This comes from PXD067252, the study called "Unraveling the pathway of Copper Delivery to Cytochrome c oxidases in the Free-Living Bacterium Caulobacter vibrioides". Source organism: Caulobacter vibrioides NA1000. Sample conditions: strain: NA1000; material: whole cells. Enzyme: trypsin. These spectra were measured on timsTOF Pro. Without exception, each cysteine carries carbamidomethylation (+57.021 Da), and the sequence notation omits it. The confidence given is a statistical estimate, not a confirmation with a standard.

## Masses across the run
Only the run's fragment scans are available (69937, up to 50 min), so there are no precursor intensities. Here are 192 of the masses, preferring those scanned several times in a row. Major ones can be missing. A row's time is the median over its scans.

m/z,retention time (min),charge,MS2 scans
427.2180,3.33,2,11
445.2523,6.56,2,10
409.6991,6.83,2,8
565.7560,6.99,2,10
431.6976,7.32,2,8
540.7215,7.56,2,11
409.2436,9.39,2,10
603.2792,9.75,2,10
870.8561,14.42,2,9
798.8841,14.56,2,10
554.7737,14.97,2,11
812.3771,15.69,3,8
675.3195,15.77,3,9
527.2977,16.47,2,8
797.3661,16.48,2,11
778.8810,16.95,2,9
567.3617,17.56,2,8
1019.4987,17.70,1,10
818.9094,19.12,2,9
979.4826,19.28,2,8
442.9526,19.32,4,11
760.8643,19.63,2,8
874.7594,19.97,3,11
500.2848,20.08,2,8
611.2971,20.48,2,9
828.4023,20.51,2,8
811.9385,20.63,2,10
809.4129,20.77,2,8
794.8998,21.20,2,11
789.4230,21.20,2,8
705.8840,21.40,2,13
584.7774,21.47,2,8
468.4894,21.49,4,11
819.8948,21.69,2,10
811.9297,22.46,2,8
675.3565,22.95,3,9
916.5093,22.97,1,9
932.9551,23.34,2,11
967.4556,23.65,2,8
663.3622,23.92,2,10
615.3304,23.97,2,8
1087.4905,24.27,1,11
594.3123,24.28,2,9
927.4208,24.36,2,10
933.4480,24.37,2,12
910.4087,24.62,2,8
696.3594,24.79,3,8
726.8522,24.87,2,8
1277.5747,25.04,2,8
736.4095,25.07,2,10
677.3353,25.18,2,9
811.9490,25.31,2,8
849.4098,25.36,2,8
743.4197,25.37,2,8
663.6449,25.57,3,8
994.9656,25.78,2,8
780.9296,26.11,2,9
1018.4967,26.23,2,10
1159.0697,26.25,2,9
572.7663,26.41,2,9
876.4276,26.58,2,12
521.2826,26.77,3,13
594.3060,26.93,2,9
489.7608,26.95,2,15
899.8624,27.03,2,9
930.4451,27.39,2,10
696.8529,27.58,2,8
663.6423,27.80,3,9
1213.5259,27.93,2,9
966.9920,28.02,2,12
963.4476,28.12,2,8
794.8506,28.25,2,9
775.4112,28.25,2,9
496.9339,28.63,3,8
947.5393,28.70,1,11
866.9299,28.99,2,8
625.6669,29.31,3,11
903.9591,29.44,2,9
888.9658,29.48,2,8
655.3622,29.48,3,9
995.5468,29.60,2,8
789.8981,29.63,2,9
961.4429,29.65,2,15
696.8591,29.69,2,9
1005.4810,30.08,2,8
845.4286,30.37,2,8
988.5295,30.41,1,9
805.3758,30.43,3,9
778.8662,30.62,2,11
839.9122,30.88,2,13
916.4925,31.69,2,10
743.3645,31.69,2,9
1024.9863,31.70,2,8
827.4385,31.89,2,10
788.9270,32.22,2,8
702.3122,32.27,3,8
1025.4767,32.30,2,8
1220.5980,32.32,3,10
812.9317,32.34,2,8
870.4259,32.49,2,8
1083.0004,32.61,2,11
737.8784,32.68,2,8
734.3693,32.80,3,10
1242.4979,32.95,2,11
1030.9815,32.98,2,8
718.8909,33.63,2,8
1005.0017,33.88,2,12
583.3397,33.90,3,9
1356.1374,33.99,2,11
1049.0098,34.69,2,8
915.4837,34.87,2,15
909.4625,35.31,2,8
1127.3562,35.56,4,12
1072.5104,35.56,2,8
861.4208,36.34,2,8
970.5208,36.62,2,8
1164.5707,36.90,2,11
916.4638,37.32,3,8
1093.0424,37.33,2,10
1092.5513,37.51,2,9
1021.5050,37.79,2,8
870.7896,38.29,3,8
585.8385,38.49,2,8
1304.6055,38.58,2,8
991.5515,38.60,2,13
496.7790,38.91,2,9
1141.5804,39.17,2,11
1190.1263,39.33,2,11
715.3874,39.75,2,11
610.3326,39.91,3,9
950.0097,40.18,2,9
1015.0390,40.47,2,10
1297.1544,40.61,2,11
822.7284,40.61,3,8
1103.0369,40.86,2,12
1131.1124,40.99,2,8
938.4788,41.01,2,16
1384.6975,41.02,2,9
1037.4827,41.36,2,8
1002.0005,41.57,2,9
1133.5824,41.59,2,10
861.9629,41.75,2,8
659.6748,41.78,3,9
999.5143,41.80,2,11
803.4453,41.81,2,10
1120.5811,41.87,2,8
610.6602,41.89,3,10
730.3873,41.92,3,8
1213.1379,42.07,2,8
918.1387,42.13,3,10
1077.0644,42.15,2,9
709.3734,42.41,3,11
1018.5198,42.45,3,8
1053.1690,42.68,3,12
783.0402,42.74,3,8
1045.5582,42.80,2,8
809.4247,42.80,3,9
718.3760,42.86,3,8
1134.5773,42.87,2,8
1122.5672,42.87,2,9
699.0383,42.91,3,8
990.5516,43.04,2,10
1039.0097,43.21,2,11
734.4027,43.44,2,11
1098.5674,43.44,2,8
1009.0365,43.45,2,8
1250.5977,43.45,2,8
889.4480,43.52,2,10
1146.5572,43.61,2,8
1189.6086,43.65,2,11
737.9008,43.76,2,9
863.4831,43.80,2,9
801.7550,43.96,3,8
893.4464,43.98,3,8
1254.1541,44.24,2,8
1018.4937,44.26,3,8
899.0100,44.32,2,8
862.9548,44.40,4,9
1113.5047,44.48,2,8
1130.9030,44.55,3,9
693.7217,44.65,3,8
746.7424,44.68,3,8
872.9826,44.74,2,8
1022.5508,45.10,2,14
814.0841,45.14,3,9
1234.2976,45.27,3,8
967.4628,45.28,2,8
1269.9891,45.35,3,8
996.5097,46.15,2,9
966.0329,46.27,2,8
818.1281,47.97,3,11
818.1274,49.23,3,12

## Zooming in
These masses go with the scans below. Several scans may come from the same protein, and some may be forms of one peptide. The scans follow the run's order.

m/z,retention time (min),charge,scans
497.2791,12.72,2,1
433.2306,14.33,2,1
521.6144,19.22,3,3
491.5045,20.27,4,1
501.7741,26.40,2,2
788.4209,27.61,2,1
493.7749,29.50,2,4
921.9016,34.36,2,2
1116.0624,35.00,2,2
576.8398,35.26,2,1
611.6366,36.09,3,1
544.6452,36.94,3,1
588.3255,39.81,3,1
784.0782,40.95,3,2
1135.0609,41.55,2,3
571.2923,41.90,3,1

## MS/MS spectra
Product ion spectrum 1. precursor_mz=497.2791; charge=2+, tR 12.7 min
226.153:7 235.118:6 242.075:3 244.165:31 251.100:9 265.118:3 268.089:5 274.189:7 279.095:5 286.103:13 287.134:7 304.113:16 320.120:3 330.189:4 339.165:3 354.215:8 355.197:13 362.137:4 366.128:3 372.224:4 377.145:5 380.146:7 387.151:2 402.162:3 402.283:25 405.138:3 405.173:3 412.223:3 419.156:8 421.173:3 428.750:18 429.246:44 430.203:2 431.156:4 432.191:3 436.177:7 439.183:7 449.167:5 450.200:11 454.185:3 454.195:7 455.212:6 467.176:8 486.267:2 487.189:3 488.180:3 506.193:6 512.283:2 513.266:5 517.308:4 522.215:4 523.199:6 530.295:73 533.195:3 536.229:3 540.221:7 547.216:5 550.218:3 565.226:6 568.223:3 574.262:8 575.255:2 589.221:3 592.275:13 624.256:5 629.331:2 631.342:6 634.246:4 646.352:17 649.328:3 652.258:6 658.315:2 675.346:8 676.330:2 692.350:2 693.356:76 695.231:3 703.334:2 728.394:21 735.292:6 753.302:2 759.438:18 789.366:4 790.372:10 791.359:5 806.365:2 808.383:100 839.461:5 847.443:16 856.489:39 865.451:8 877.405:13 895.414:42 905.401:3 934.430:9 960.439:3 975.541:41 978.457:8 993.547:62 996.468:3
Annotation: [(402.283, "y3 +VRK"), (517.308, "y4 +D"), (646.352, "y5 +E"), (759.438, "y6 +I"), (856.489, "y7 +P"), (428.750, "y7^2"), (235.118, "b2 +HP"), (592.275, "b5 +IED"), (847.443, "b7 +VR"), (629.331, "y5-17"), (839.461, "y7-17"), (330.189, "b3-18"), (574.262, "b5-18"), (993.547, "prec")]
Peptide candidates: {"HPIEDVRK": "very strong, 99%"}
From: Exodeoxyribonuclease III (CCNA_02090, A0A0H3C856)

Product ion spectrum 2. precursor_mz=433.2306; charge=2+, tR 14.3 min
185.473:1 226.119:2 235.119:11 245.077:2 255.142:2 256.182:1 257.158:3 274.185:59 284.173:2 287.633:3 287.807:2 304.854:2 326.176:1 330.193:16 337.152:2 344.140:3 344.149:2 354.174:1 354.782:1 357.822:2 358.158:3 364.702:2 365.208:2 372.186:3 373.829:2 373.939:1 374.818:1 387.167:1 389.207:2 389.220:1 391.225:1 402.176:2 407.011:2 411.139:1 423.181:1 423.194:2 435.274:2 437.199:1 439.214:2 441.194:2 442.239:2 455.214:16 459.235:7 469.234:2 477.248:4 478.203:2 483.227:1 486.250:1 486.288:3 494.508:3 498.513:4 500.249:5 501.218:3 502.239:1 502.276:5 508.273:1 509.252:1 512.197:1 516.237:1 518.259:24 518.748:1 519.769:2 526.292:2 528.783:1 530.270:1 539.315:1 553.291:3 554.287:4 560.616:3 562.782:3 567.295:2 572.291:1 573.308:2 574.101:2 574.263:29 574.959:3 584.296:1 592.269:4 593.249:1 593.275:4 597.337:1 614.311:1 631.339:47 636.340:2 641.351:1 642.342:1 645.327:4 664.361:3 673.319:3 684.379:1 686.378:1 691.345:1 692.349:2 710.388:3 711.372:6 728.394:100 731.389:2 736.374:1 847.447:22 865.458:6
Relative to scan 1, the neutral mass is about 128.10 Da lighter. Shared peaks include scan 1's b2 and b5. Shifted by that mass: scan 1's y3 to 274.185 (y2 here), y4 to 389.220 (y3 here), y5 to 518.259 (y4 here), y6 to 631.339 (y5 here), y7 to 728.394 (y6 here).
Annotation: [(274.185, "y2 +VR"), (389.220, "y3 +D"), (518.259, "y4 +E"), (631.339, "y5 +I"), (728.394, "y6 +P"), (364.702, "y6^2"), (235.119, "b2 +HP"), (477.248, "b4 +IE"), (592.269, "b5 +D"), (691.345, "b6 +V"), (257.158, "y2-17"), (372.186, "y3-17"), (500.249, "y4-18"), (614.311, "y5-17"), (710.388, "y6-18"), (711.372, "y6-17"), (330.193, "b3-18"), (459.235, "b4-18"), (574.263, "b5-18"), (287.633, "b5-18^2"), (673.319, "b6-18"), (865.458, "prec"), (245.077, "ED internal"), (344.149, "EDV internal"), (455.214, "PIED internal"), (554.287, "PIEDV internal")]
Peptide candidates: {"HPIEDVR": "very strong, 99%"}
From: Exodeoxyribonuclease III (CCNA_02090, A0A0H3C856)

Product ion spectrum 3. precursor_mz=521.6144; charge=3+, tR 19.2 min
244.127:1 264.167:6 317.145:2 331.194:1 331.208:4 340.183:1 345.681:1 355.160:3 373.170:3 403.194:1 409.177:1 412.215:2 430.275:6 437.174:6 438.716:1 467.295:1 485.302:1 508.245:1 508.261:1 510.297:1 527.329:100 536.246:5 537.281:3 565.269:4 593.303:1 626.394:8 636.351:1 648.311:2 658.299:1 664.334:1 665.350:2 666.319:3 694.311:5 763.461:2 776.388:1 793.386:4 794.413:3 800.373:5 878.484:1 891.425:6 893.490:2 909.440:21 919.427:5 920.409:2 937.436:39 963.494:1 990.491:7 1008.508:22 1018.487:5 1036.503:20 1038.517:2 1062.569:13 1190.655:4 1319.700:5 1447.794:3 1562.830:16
Annotation: [(331.208, "y3 +VGR"), (430.275, "y4 +V"), (527.329, "y5 +P"), (264.167, "y5^2"), (626.394, "y6 +V"), (763.461, "y7 +H"), (878.484, "y8 +D"), (1062.569, "y10 +PS"), (1190.655, "y11 +K"), (1319.700, "y12 +E"), (1447.794, "y13 +K"), (244.127, "b2 +DK"), (373.170, "b3 +E"), (800.373, "b7"), (937.436, "b8 +H"), (1036.503, "b9 +V"), (510.297, "y5-17"), (355.160, "b3-18"), (919.427, "b8-18"), (920.409, "b8-17"), (1018.487, "b9-18"), (909.440, "a8"), (1008.508, "a9"), (1562.830, "prec"), (437.174, "PSDH internal"), (536.246, "PSDHV internal")]
Peptide candidates: {"DKEKPSDHVPVVGR": "very strong, 99%"}
From: Exodeoxyribonuclease III (CCNA_02090, A0A0H3C856)

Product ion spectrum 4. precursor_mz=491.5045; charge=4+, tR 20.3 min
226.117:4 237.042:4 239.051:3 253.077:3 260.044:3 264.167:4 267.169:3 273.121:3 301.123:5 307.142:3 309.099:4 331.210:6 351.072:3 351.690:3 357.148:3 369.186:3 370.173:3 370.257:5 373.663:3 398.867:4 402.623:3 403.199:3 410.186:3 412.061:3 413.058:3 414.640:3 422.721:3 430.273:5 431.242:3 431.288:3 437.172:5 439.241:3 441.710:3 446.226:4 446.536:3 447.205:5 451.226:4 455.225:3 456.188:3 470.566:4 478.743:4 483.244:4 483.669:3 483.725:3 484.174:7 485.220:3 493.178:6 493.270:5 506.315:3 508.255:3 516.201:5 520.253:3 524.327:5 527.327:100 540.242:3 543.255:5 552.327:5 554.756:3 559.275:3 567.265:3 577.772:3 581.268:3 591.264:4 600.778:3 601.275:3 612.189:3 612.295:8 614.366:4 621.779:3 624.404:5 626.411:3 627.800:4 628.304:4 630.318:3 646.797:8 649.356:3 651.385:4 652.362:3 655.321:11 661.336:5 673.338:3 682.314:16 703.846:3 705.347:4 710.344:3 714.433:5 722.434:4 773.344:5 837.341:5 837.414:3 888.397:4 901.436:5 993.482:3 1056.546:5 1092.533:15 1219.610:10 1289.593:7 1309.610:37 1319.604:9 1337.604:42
Compared with scan 3, this peptide measures about 400.17 Da heavier. Recurring here: that scan's y3, y4, y5 and y5^2. Shifted by that mass: scan 3's b3 to 773.344 (b6 here), b8 to 1337.604 (b11 here).
Annotation: [(331.210, "y3 +VGR"), (430.273, "y4 +V"), (527.327, "y5 +P"), (264.167, "y5^2"), (626.411, "y6 +V"), (516.201, "b4"), (773.344, "b6 +KE"), (901.436, "b7 +K"), (451.226, "b7^2"), (543.255, "b9^2 +PS"), (600.778, "b10^2 +D"), (1337.604, "b11 +H"), (446.536, "b11^3"), (1319.604, "b11-18"), (1309.610, "a11"), (601.275, "b10^2+i")]
Peptide candidates: {"DERDKEKPSDHVPVVGR": "very strong, 99%"}
From: Exodeoxyribonuclease III (CCNA_02090, A0A0H3C856)

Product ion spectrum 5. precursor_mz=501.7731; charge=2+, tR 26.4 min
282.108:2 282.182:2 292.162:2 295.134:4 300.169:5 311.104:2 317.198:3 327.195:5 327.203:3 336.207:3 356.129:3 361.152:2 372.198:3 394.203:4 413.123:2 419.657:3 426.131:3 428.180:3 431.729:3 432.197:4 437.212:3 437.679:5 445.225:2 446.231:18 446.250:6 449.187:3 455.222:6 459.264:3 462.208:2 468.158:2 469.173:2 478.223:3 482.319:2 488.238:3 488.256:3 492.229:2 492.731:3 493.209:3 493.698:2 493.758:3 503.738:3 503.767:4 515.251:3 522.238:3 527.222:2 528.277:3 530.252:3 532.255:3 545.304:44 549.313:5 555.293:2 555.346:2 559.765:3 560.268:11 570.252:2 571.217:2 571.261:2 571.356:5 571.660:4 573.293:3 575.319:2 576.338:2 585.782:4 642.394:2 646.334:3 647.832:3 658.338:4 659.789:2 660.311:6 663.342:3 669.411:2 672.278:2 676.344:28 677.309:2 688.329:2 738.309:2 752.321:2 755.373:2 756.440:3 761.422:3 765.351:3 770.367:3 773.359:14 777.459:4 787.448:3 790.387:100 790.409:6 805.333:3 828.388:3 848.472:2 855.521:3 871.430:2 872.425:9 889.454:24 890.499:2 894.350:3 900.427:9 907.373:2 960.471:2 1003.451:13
Annotation: [(571.356, "y5"), (642.394, "y6 +A"), (756.440, "y7 +N"), (855.521, "y8 +V"), (361.152, "b3 +M(ox)VN"), (432.197, "b4 +A")]
Peptide candidates: {"M(ox)VNAPSVLR": "strong, 90%"}
From: ATP-grasp domain protein (CCNA_03848, A0A0H3CDC5)

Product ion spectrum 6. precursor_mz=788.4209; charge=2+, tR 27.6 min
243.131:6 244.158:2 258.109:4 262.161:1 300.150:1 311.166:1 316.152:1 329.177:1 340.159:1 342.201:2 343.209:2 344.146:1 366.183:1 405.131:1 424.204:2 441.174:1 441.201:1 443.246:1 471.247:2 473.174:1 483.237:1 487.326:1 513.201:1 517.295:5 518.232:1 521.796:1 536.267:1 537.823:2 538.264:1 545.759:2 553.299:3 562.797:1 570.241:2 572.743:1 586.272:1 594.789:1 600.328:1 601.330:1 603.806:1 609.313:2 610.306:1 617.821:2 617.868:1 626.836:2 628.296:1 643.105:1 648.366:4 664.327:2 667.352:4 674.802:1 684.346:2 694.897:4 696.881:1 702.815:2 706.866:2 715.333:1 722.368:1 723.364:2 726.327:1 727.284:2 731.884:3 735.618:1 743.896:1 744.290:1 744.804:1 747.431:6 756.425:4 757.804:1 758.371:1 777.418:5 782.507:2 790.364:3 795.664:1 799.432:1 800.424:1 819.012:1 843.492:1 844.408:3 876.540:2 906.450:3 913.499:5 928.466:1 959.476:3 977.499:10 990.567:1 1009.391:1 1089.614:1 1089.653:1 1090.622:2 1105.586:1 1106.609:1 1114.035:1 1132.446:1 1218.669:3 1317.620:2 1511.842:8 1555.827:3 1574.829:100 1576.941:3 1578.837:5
Annotation: [(517.295, "y4"), (664.327, "y5 +M(ox)"), (777.418, "y6 +I"), (906.450, "y7 +E"), (977.499, "y8 +A"), (1105.586, "y9 +K"), (553.299, "y9^2"), (617.821, "y10^2 +E"), (667.352, "y11^2 +V"), (731.884, "y12^2 +E"), (243.131, "b2 +LE"), (342.201, "b3 +V"), (471.247, "b4 +E"), (799.432, "b7 +KAE"), (594.789, "b10^2 +IM(ox)E"), (600.328, "y5-64"), (913.499, "y8-64"), (959.476, "y8-18"), (609.313, "y10-17^2"), (723.364, "y12-17^2"), (586.272, "b10-17^2"), (706.866, "b12-17^2"), (443.246, "a4")]
Peptide candidates: {"LEVEKAEIM(ox)EQIK": "very strong, 99%"}
From: UPF0335 protein CCNA_03428 (CCNA_03428, B8H4R9)

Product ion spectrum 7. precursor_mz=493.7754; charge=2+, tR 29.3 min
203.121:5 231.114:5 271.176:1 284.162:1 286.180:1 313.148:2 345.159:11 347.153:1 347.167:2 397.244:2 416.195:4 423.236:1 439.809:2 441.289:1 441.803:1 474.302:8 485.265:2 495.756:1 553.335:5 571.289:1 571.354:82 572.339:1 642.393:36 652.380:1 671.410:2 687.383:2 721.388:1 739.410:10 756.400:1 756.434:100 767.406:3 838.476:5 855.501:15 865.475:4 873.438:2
Against scan 5, the neutral mass is about 16.00 Da lighter. The peaks in common include scan 5's y5, y6, y7 and y8. Shifted by that mass: scan 5's b3 to 345.159, b4 to 416.195.
Annotation: [(474.302, "y4"), (571.354, "y5 +P"), (286.180, "y5^2"), (642.393, "y6 +A"), (756.434, "y7 +N"), (855.501, "y8 +V"), (231.114, "b2 +MV"), (345.159, "b3 +N"), (416.195, "b4 +A"), (271.176, "y2-17"), (739.410, "y7-17"), (838.476, "y8-17"), (203.121, "a2"), (485.265, "prec-17^2"), (397.244, "PSVL internal")]
Peptide candidates: {"MVNAPSVLR": "very strong, 99%"}
From: ATP-grasp domain protein (CCNA_03848, A0A0H3CDC5)

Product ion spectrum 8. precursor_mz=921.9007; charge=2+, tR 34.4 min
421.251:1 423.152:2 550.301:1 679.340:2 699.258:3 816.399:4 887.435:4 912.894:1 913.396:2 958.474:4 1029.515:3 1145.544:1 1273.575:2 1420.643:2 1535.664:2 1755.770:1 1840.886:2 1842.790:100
Annotation: [(421.251, "y3 +FVR"), (550.301, "y4 +E"), (679.340, "y5 +E"), (816.399, "y6 +H"), (887.435, "y7 +A"), (958.474, "y8 +A"), (1029.515, "y9 +A"), (1273.575, "y11 +ED"), (1420.643, "y12 +F"), (1535.664, "y13 +D"), (1755.770, "y15 +GY"), (423.152, "b4"), (699.258, "b6 +FE"), (912.894, "prec-18^2"), (913.396, "prec-17^2"), (1842.790, "prec")]
Peptide candidates: {"SGYDFEDAAAHEEFVR": "very strong, 99%"}
From: Cold shock protein cspD (cspD, A0A0H3C7D5)

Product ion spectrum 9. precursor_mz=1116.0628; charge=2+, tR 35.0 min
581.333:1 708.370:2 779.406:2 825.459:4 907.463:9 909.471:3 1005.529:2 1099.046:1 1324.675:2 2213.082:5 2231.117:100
Annotation: [(825.459, "y8"), (1324.675, "y12"), (708.370, "b7"), (779.406, "b8 +A"), (907.463, "b9 +Q"), (2231.117, "prec")]
Peptide candidates: {"AHGLTVEAQPWTDPVAPSQAR": "weak, 60%", "another sequence or form": "weak, 40%"}
From: ATP-grasp domain protein (CCNA_03848, A0A0H3CDC5), if the peptide is right

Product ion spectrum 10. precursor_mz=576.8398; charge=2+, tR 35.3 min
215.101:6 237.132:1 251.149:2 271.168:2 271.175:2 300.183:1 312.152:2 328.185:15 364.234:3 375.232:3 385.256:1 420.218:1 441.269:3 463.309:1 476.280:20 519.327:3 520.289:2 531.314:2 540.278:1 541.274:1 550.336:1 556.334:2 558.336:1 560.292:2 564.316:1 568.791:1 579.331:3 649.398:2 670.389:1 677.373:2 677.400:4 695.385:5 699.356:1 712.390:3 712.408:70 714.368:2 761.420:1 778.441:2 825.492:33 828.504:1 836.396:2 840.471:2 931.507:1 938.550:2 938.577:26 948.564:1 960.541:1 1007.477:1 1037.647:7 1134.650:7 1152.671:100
Annotation: [(375.232, "y3 +SLR"), (476.280, "y4 +T"), (712.408, "y6 +HV"), (825.492, "y7 +L"), (938.577, "y8 +L"), (1037.647, "y9 +V"), (519.327, "y9^2"), (215.101, "b2 +DV"), (328.185, "b3 +L"), (441.269, "b4 +L"), (677.400, "b6 +HV"), (778.441, "b7 +T"), (271.175, "y2-17"), (695.385, "y6-17"), (960.541, "b9-18"), (649.398, "a6"), (1152.671, "prec"), (237.132, "HV internal"), (251.149, "LH internal"), (364.234, "LLH internal")]
Peptide candidates: {"DVLLHVTSLR": "very strong, 99%"}
From: Cold shock protein cspD (cspD, A0A0H3C7D5)

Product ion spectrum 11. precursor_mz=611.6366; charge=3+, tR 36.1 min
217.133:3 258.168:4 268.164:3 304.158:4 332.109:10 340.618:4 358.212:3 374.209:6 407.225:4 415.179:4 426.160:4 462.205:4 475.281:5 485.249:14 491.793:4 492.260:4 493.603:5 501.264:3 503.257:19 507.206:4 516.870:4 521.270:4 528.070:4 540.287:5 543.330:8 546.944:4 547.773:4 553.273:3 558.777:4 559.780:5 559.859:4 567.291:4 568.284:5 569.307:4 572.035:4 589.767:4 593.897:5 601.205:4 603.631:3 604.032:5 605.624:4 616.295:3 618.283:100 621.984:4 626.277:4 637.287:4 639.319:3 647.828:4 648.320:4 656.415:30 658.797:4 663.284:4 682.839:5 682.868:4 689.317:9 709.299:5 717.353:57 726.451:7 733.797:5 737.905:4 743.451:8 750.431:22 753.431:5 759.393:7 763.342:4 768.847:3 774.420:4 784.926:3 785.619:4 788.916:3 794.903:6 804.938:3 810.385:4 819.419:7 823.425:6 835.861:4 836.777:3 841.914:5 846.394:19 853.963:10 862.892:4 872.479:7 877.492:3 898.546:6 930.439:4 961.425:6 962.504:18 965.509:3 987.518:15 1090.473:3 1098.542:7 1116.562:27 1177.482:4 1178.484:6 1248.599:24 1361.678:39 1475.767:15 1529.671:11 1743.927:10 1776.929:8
Annotation: [(374.209, "y3 +QAR"), (503.257, "y4 +E"), (618.283, "y5 +D"), (717.353, "y6 +V"), (846.394, "y7 +E"), (961.425, "y8 +D"), (1090.473, "y9 +E"), (1177.482, "y10 +S"), (543.330, "b5"), (656.415, "b6 +L"), (743.451, "b7 +S"), (872.479, "b8 +E"), (987.518, "b9 +D"), (1116.562, "b10 +E"), (558.777, "b10^2"), (485.249, "y4-18"), (637.287, "y11-17^2"), (1098.542, "b10-18"), (605.624, "prec-18^3"), (268.164, "GLP internal"), (332.109, "SED internal"), (358.212, "LPF internal"), (689.317, "PFLSED internal"), (1178.484, "y10+i")]
Peptide candidates: {"KGLPFLSEDEVDEQAR": "very strong, 99%"}
From: Exodeoxyribonuclease III (CCNA_02090, A0A0H3C856)

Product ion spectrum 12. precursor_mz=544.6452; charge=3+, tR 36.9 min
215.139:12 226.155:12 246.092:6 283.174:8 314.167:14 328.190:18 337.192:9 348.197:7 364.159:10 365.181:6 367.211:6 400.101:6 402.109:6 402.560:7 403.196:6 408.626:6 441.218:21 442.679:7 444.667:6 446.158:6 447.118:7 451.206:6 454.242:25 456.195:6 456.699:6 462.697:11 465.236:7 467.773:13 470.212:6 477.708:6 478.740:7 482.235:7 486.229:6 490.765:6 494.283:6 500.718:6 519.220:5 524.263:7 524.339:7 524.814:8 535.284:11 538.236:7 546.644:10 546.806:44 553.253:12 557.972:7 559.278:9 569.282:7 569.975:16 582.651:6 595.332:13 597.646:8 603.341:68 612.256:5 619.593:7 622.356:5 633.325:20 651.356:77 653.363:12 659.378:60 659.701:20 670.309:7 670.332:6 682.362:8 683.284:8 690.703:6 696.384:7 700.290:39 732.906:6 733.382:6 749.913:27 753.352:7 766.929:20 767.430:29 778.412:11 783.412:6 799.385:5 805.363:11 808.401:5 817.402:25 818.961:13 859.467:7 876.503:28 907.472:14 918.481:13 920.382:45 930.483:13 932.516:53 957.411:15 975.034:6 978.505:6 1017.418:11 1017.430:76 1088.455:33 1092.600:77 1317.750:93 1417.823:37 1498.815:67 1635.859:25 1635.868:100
Annotation: [(441.218, "y3 +EHR"), (1092.600, "y9"), (546.806, "y9^2"), (603.341, "y10^2 +L"), (1417.823, "y12 +VL"), (766.929, "y13^2 +D"), (314.167, "b3 +VDV"), (538.236, "y4-18"), (767.430, "y13^2+i")]
Peptide candidates: {"VDVLLLVPARDEHR": "strong, 90%"}
From: ATP-grasp domain protein (CCNA_03848, A0A0H3CDC5)

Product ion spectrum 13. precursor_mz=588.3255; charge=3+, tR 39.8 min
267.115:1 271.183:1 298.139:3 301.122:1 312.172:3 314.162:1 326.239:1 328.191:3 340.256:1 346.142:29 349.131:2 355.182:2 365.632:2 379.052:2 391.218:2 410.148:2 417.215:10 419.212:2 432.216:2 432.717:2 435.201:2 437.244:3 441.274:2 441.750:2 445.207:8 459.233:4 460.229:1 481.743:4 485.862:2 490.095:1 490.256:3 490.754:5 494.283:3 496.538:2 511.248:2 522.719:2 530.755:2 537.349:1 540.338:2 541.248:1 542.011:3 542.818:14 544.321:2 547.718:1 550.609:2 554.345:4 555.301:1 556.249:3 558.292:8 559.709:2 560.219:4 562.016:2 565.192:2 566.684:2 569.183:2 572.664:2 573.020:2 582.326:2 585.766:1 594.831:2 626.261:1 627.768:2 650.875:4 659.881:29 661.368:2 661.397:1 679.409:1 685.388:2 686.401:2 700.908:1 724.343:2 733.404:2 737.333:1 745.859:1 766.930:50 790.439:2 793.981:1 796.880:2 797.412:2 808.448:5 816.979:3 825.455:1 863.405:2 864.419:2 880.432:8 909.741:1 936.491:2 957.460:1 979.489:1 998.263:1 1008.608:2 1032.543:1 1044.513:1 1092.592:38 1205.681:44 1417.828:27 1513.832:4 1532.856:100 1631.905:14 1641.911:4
Compared with scan 12, the neutral mass is about 131.04 Da heavier. Recurring here: scan 12's y9, y12 and y13^2. Shifted by that mass: scan 12's b3 to 445.207 (b4 here).
Annotation: [(312.172, "y2 +HR"), (556.249, "y4 +DE"), (880.432, "y7 +PAR"), (979.489, "y8 +V"), (490.256, "y8^2"), (1092.592, "y9 +L"), (1205.681, "y10 +L"), (659.881, "y11^2 +L"), (1417.828, "y12 +V"), (1532.856, "y13 +D"), (766.930, "y13^2"), (1631.905, "y14 +V"), (346.142, "b3 +MVD"), (445.207, "b4 +V"), (558.292, "b5 +L"), (863.405, "y7-17"), (432.216, "y7-17^2"), (481.743, "y8-17^2"), (594.831, "y10-17^2"), (650.875, "y11-18^2"), (700.908, "y12-17^2"), (417.215, "a4"), (582.326, "prec-18^3"), (340.256, "LLL internal"), (432.717, "y7-17^2+i")]
Peptide candidates: {"MVDVLLLVPARDEHR": "very strong, 99%"}
From: ATP-grasp domain protein (CCNA_03848, A0A0H3CDC5)

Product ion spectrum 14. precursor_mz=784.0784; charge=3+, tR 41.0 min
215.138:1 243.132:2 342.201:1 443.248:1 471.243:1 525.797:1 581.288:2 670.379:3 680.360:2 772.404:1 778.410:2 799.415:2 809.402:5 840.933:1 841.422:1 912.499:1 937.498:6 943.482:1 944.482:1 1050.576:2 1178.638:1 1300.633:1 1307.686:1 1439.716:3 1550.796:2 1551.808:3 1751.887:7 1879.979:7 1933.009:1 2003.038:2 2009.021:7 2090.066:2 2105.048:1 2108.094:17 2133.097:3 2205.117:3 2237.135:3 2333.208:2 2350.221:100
Relative to scan 6, the neutral mass is about 774.39 Da heavier. Shared peaks include scan 6's b2, b3, b4 and b7. Moved by the same mass: scan 6's y6 to 1551.808 (y13 here), y8 to 1751.887 (y15 here), y9 to 1879.979 (y16 here).
Annotation: [(581.288, "y5"), (680.360, "y6 +V"), (809.402, "y7 +E"), (937.498, "y8 +K"), (1050.576, "y9 +I"), (525.797, "y9^2"), (1178.638, "y10 +Q"), (1307.686, "y11 +E"), (1551.808, "y13 +IM"), (840.933, "y14^2 +E"), (1751.887, "y15 +A"), (1879.979, "y16 +K"), (2009.021, "y17 +E"), (2108.094, "y18 +V"), (2237.135, "y19 +E"), (243.132, "b2 +LE"), (342.201, "b3 +V"), (471.243, "b4 +E"), (670.379, "b6 +KA"), (799.415, "b7 +E"), (912.499, "b8 +I"), (1300.633, "b11 +MEQ"), (1933.009, "b16"), (2133.097, "b18 +AE"), (2090.066, "y18-18"), (215.138, "a2"), (443.248, "a4"), (778.410, "prec-17^3"), (2350.221, "prec")]
Peptide candidates: {"LEVEKAEIMEQIKEVYAEAK": "very strong, 99%"}
From: UPF0335 protein CCNA_03428 (CCNA_03428, B8H4R9)

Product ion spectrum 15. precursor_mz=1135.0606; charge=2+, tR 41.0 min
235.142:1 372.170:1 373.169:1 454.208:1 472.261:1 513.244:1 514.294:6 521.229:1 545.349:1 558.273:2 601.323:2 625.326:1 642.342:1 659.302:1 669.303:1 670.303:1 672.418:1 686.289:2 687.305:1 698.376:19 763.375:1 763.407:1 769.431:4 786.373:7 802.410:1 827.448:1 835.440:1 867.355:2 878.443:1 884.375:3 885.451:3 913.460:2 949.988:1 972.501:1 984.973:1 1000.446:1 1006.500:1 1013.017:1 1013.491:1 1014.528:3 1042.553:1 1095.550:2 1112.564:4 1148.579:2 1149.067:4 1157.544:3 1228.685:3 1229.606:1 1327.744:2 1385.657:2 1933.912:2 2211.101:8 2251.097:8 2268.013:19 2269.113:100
Annotation: [(514.294, "y4"), (601.323, "y5 +S"), (698.376, "y6 +P"), (769.431, "y7 +A"), (913.460, "y9 +SG"), (1157.544, "y11 +DE"), (1013.491, "y19^2"), (372.170, "b3 +GWQ"), (558.273, "b5 +VS"), (687.305, "b6 +E"), (786.373, "b7 +V"), (885.451, "b8 +V"), (1112.564, "b10 +NL"), (513.244, "y10-17^2"), (454.208, "b4-17"), (669.303, "b6-18"), (1095.550, "b10-17")]
Peptide candidates: {"GWQVSEVVNLDESGAPSPLER": "very strong, 99%"}
From: Cold shock protein cspD (cspD, A0A0H3C7D5)

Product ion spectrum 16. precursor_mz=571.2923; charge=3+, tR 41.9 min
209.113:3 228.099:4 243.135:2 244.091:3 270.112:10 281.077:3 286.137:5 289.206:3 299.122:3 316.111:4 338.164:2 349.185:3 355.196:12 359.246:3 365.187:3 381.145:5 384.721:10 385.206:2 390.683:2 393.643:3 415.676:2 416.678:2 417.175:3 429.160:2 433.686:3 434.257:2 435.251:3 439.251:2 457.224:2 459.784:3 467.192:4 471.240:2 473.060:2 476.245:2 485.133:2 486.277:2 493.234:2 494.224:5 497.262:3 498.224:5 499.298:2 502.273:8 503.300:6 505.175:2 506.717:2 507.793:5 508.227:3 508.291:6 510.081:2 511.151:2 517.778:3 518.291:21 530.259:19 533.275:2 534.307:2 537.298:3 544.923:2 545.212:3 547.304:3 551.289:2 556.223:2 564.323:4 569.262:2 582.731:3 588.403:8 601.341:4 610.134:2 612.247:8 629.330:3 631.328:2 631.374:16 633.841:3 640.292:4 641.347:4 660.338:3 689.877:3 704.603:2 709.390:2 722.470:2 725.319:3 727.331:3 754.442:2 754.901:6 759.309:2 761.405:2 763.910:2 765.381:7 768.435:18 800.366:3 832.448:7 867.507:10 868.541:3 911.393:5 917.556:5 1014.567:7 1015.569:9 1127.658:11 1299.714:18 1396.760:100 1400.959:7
Annotation: [(518.291, "y4"), (631.374, "y5 +I"), (768.435, "y6 +H"), (384.721, "y6^2"), (867.507, "y7 +V"), (434.257, "y7^2"), (1014.567, "y8 +F"), (507.793, "y8^2"), (1127.658, "y9 +I"), (564.323, "y9^2"), (1299.714, "y11 +GD"), (1396.760, "y12 +P"), (316.111, "b3 +DAE"), (641.347, "y11-18^2"), (689.877, "y12-18^2"), (754.901, "y13-17^2"), (243.135, "IE internal"), (286.137, "GDI internal"), (530.259, "PGDIF internal"), (629.330, "PGDIFV internal")]
Peptide candidates: {"DAEPGDIFVHIETLR": "very strong, 99%"}
From: Cold shock protein cspD (cspD, A0A0H3C7D5)

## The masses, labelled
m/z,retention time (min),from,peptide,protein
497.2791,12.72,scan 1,HPIEDVRK,Exodeoxyribonuclease III (A0A0H3C856)
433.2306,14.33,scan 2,HPIEDVR,Exodeoxyribonuclease III (A0A0H3C856)
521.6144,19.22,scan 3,DKEKPSDHVPVVGR,Exodeoxyribonuclease III (A0A0H3C856)
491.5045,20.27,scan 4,DERDKEKPSDHVPVVGR,Exodeoxyribonuclease III (A0A0H3C856)
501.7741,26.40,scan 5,M(ox)VNAPSVLR,ATP-grasp domain protein (A0A0H3CDC5)
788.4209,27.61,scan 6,LEVEKAEIM(ox)EQIK,CCNA_03428
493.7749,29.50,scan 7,MVNAPSVLR,ATP-grasp domain protein (A0A0H3CDC5)
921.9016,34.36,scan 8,SGYDFEDAAAHEEFVR,cspD
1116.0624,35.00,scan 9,AHGLTVEAQPWTDPVAPSQAR (uncertain),"ATP-grasp domain protein (A0A0H3CDC5), if the peptide is right"
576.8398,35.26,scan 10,DVLLHVTSLR,cspD
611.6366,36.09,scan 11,KGLPFLSEDEVDEQAR,Exodeoxyribonuclease III (A0A0H3C856)
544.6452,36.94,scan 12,VDVLLLVPARDEHR,ATP-grasp domain protein (A0A0H3CDC5)
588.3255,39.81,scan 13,MVDVLLLVPARDEHR,ATP-grasp domain protein (A0A0H3CDC5)
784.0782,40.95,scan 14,LEVEKAEIMEQIKEVYAEAK,CCNA_03428
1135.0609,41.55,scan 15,GWQVSEVVNLDESGAPSPLER,cspD
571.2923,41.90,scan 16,DAEPGDIFVHIETLR,cspD

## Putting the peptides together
- Scans 1, 2, 3, 4 and 11: 5 peptides of Exodeoxyribonuclease III (CCNA_02090, A0A0H3C856). These scans cover residues 71-93 and 243-259 of its 262 residues.
- Scans 5, 7, 12 and 13: 3 peptides of ATP-grasp domain protein (CCNA_03848, A0A0H3CDC5). These scans cover residues 1-15 and 84-92 of its 285 residues. Scan 9 may belong here too.
- Scans 6 and 14: 2 peptides of UPF0335 protein CCNA_03428 (CCNA_03428, B8H4R9). These scans cover residues 30-49 of its 89 residues.
- Scans 8, 10, 15 and 16: 4 peptides of Cold shock protein cspD (cspD, A0A0H3C7D5). These scans cover residues 2-17, 46-55, 78-98 and 148-162 of its 196 residues.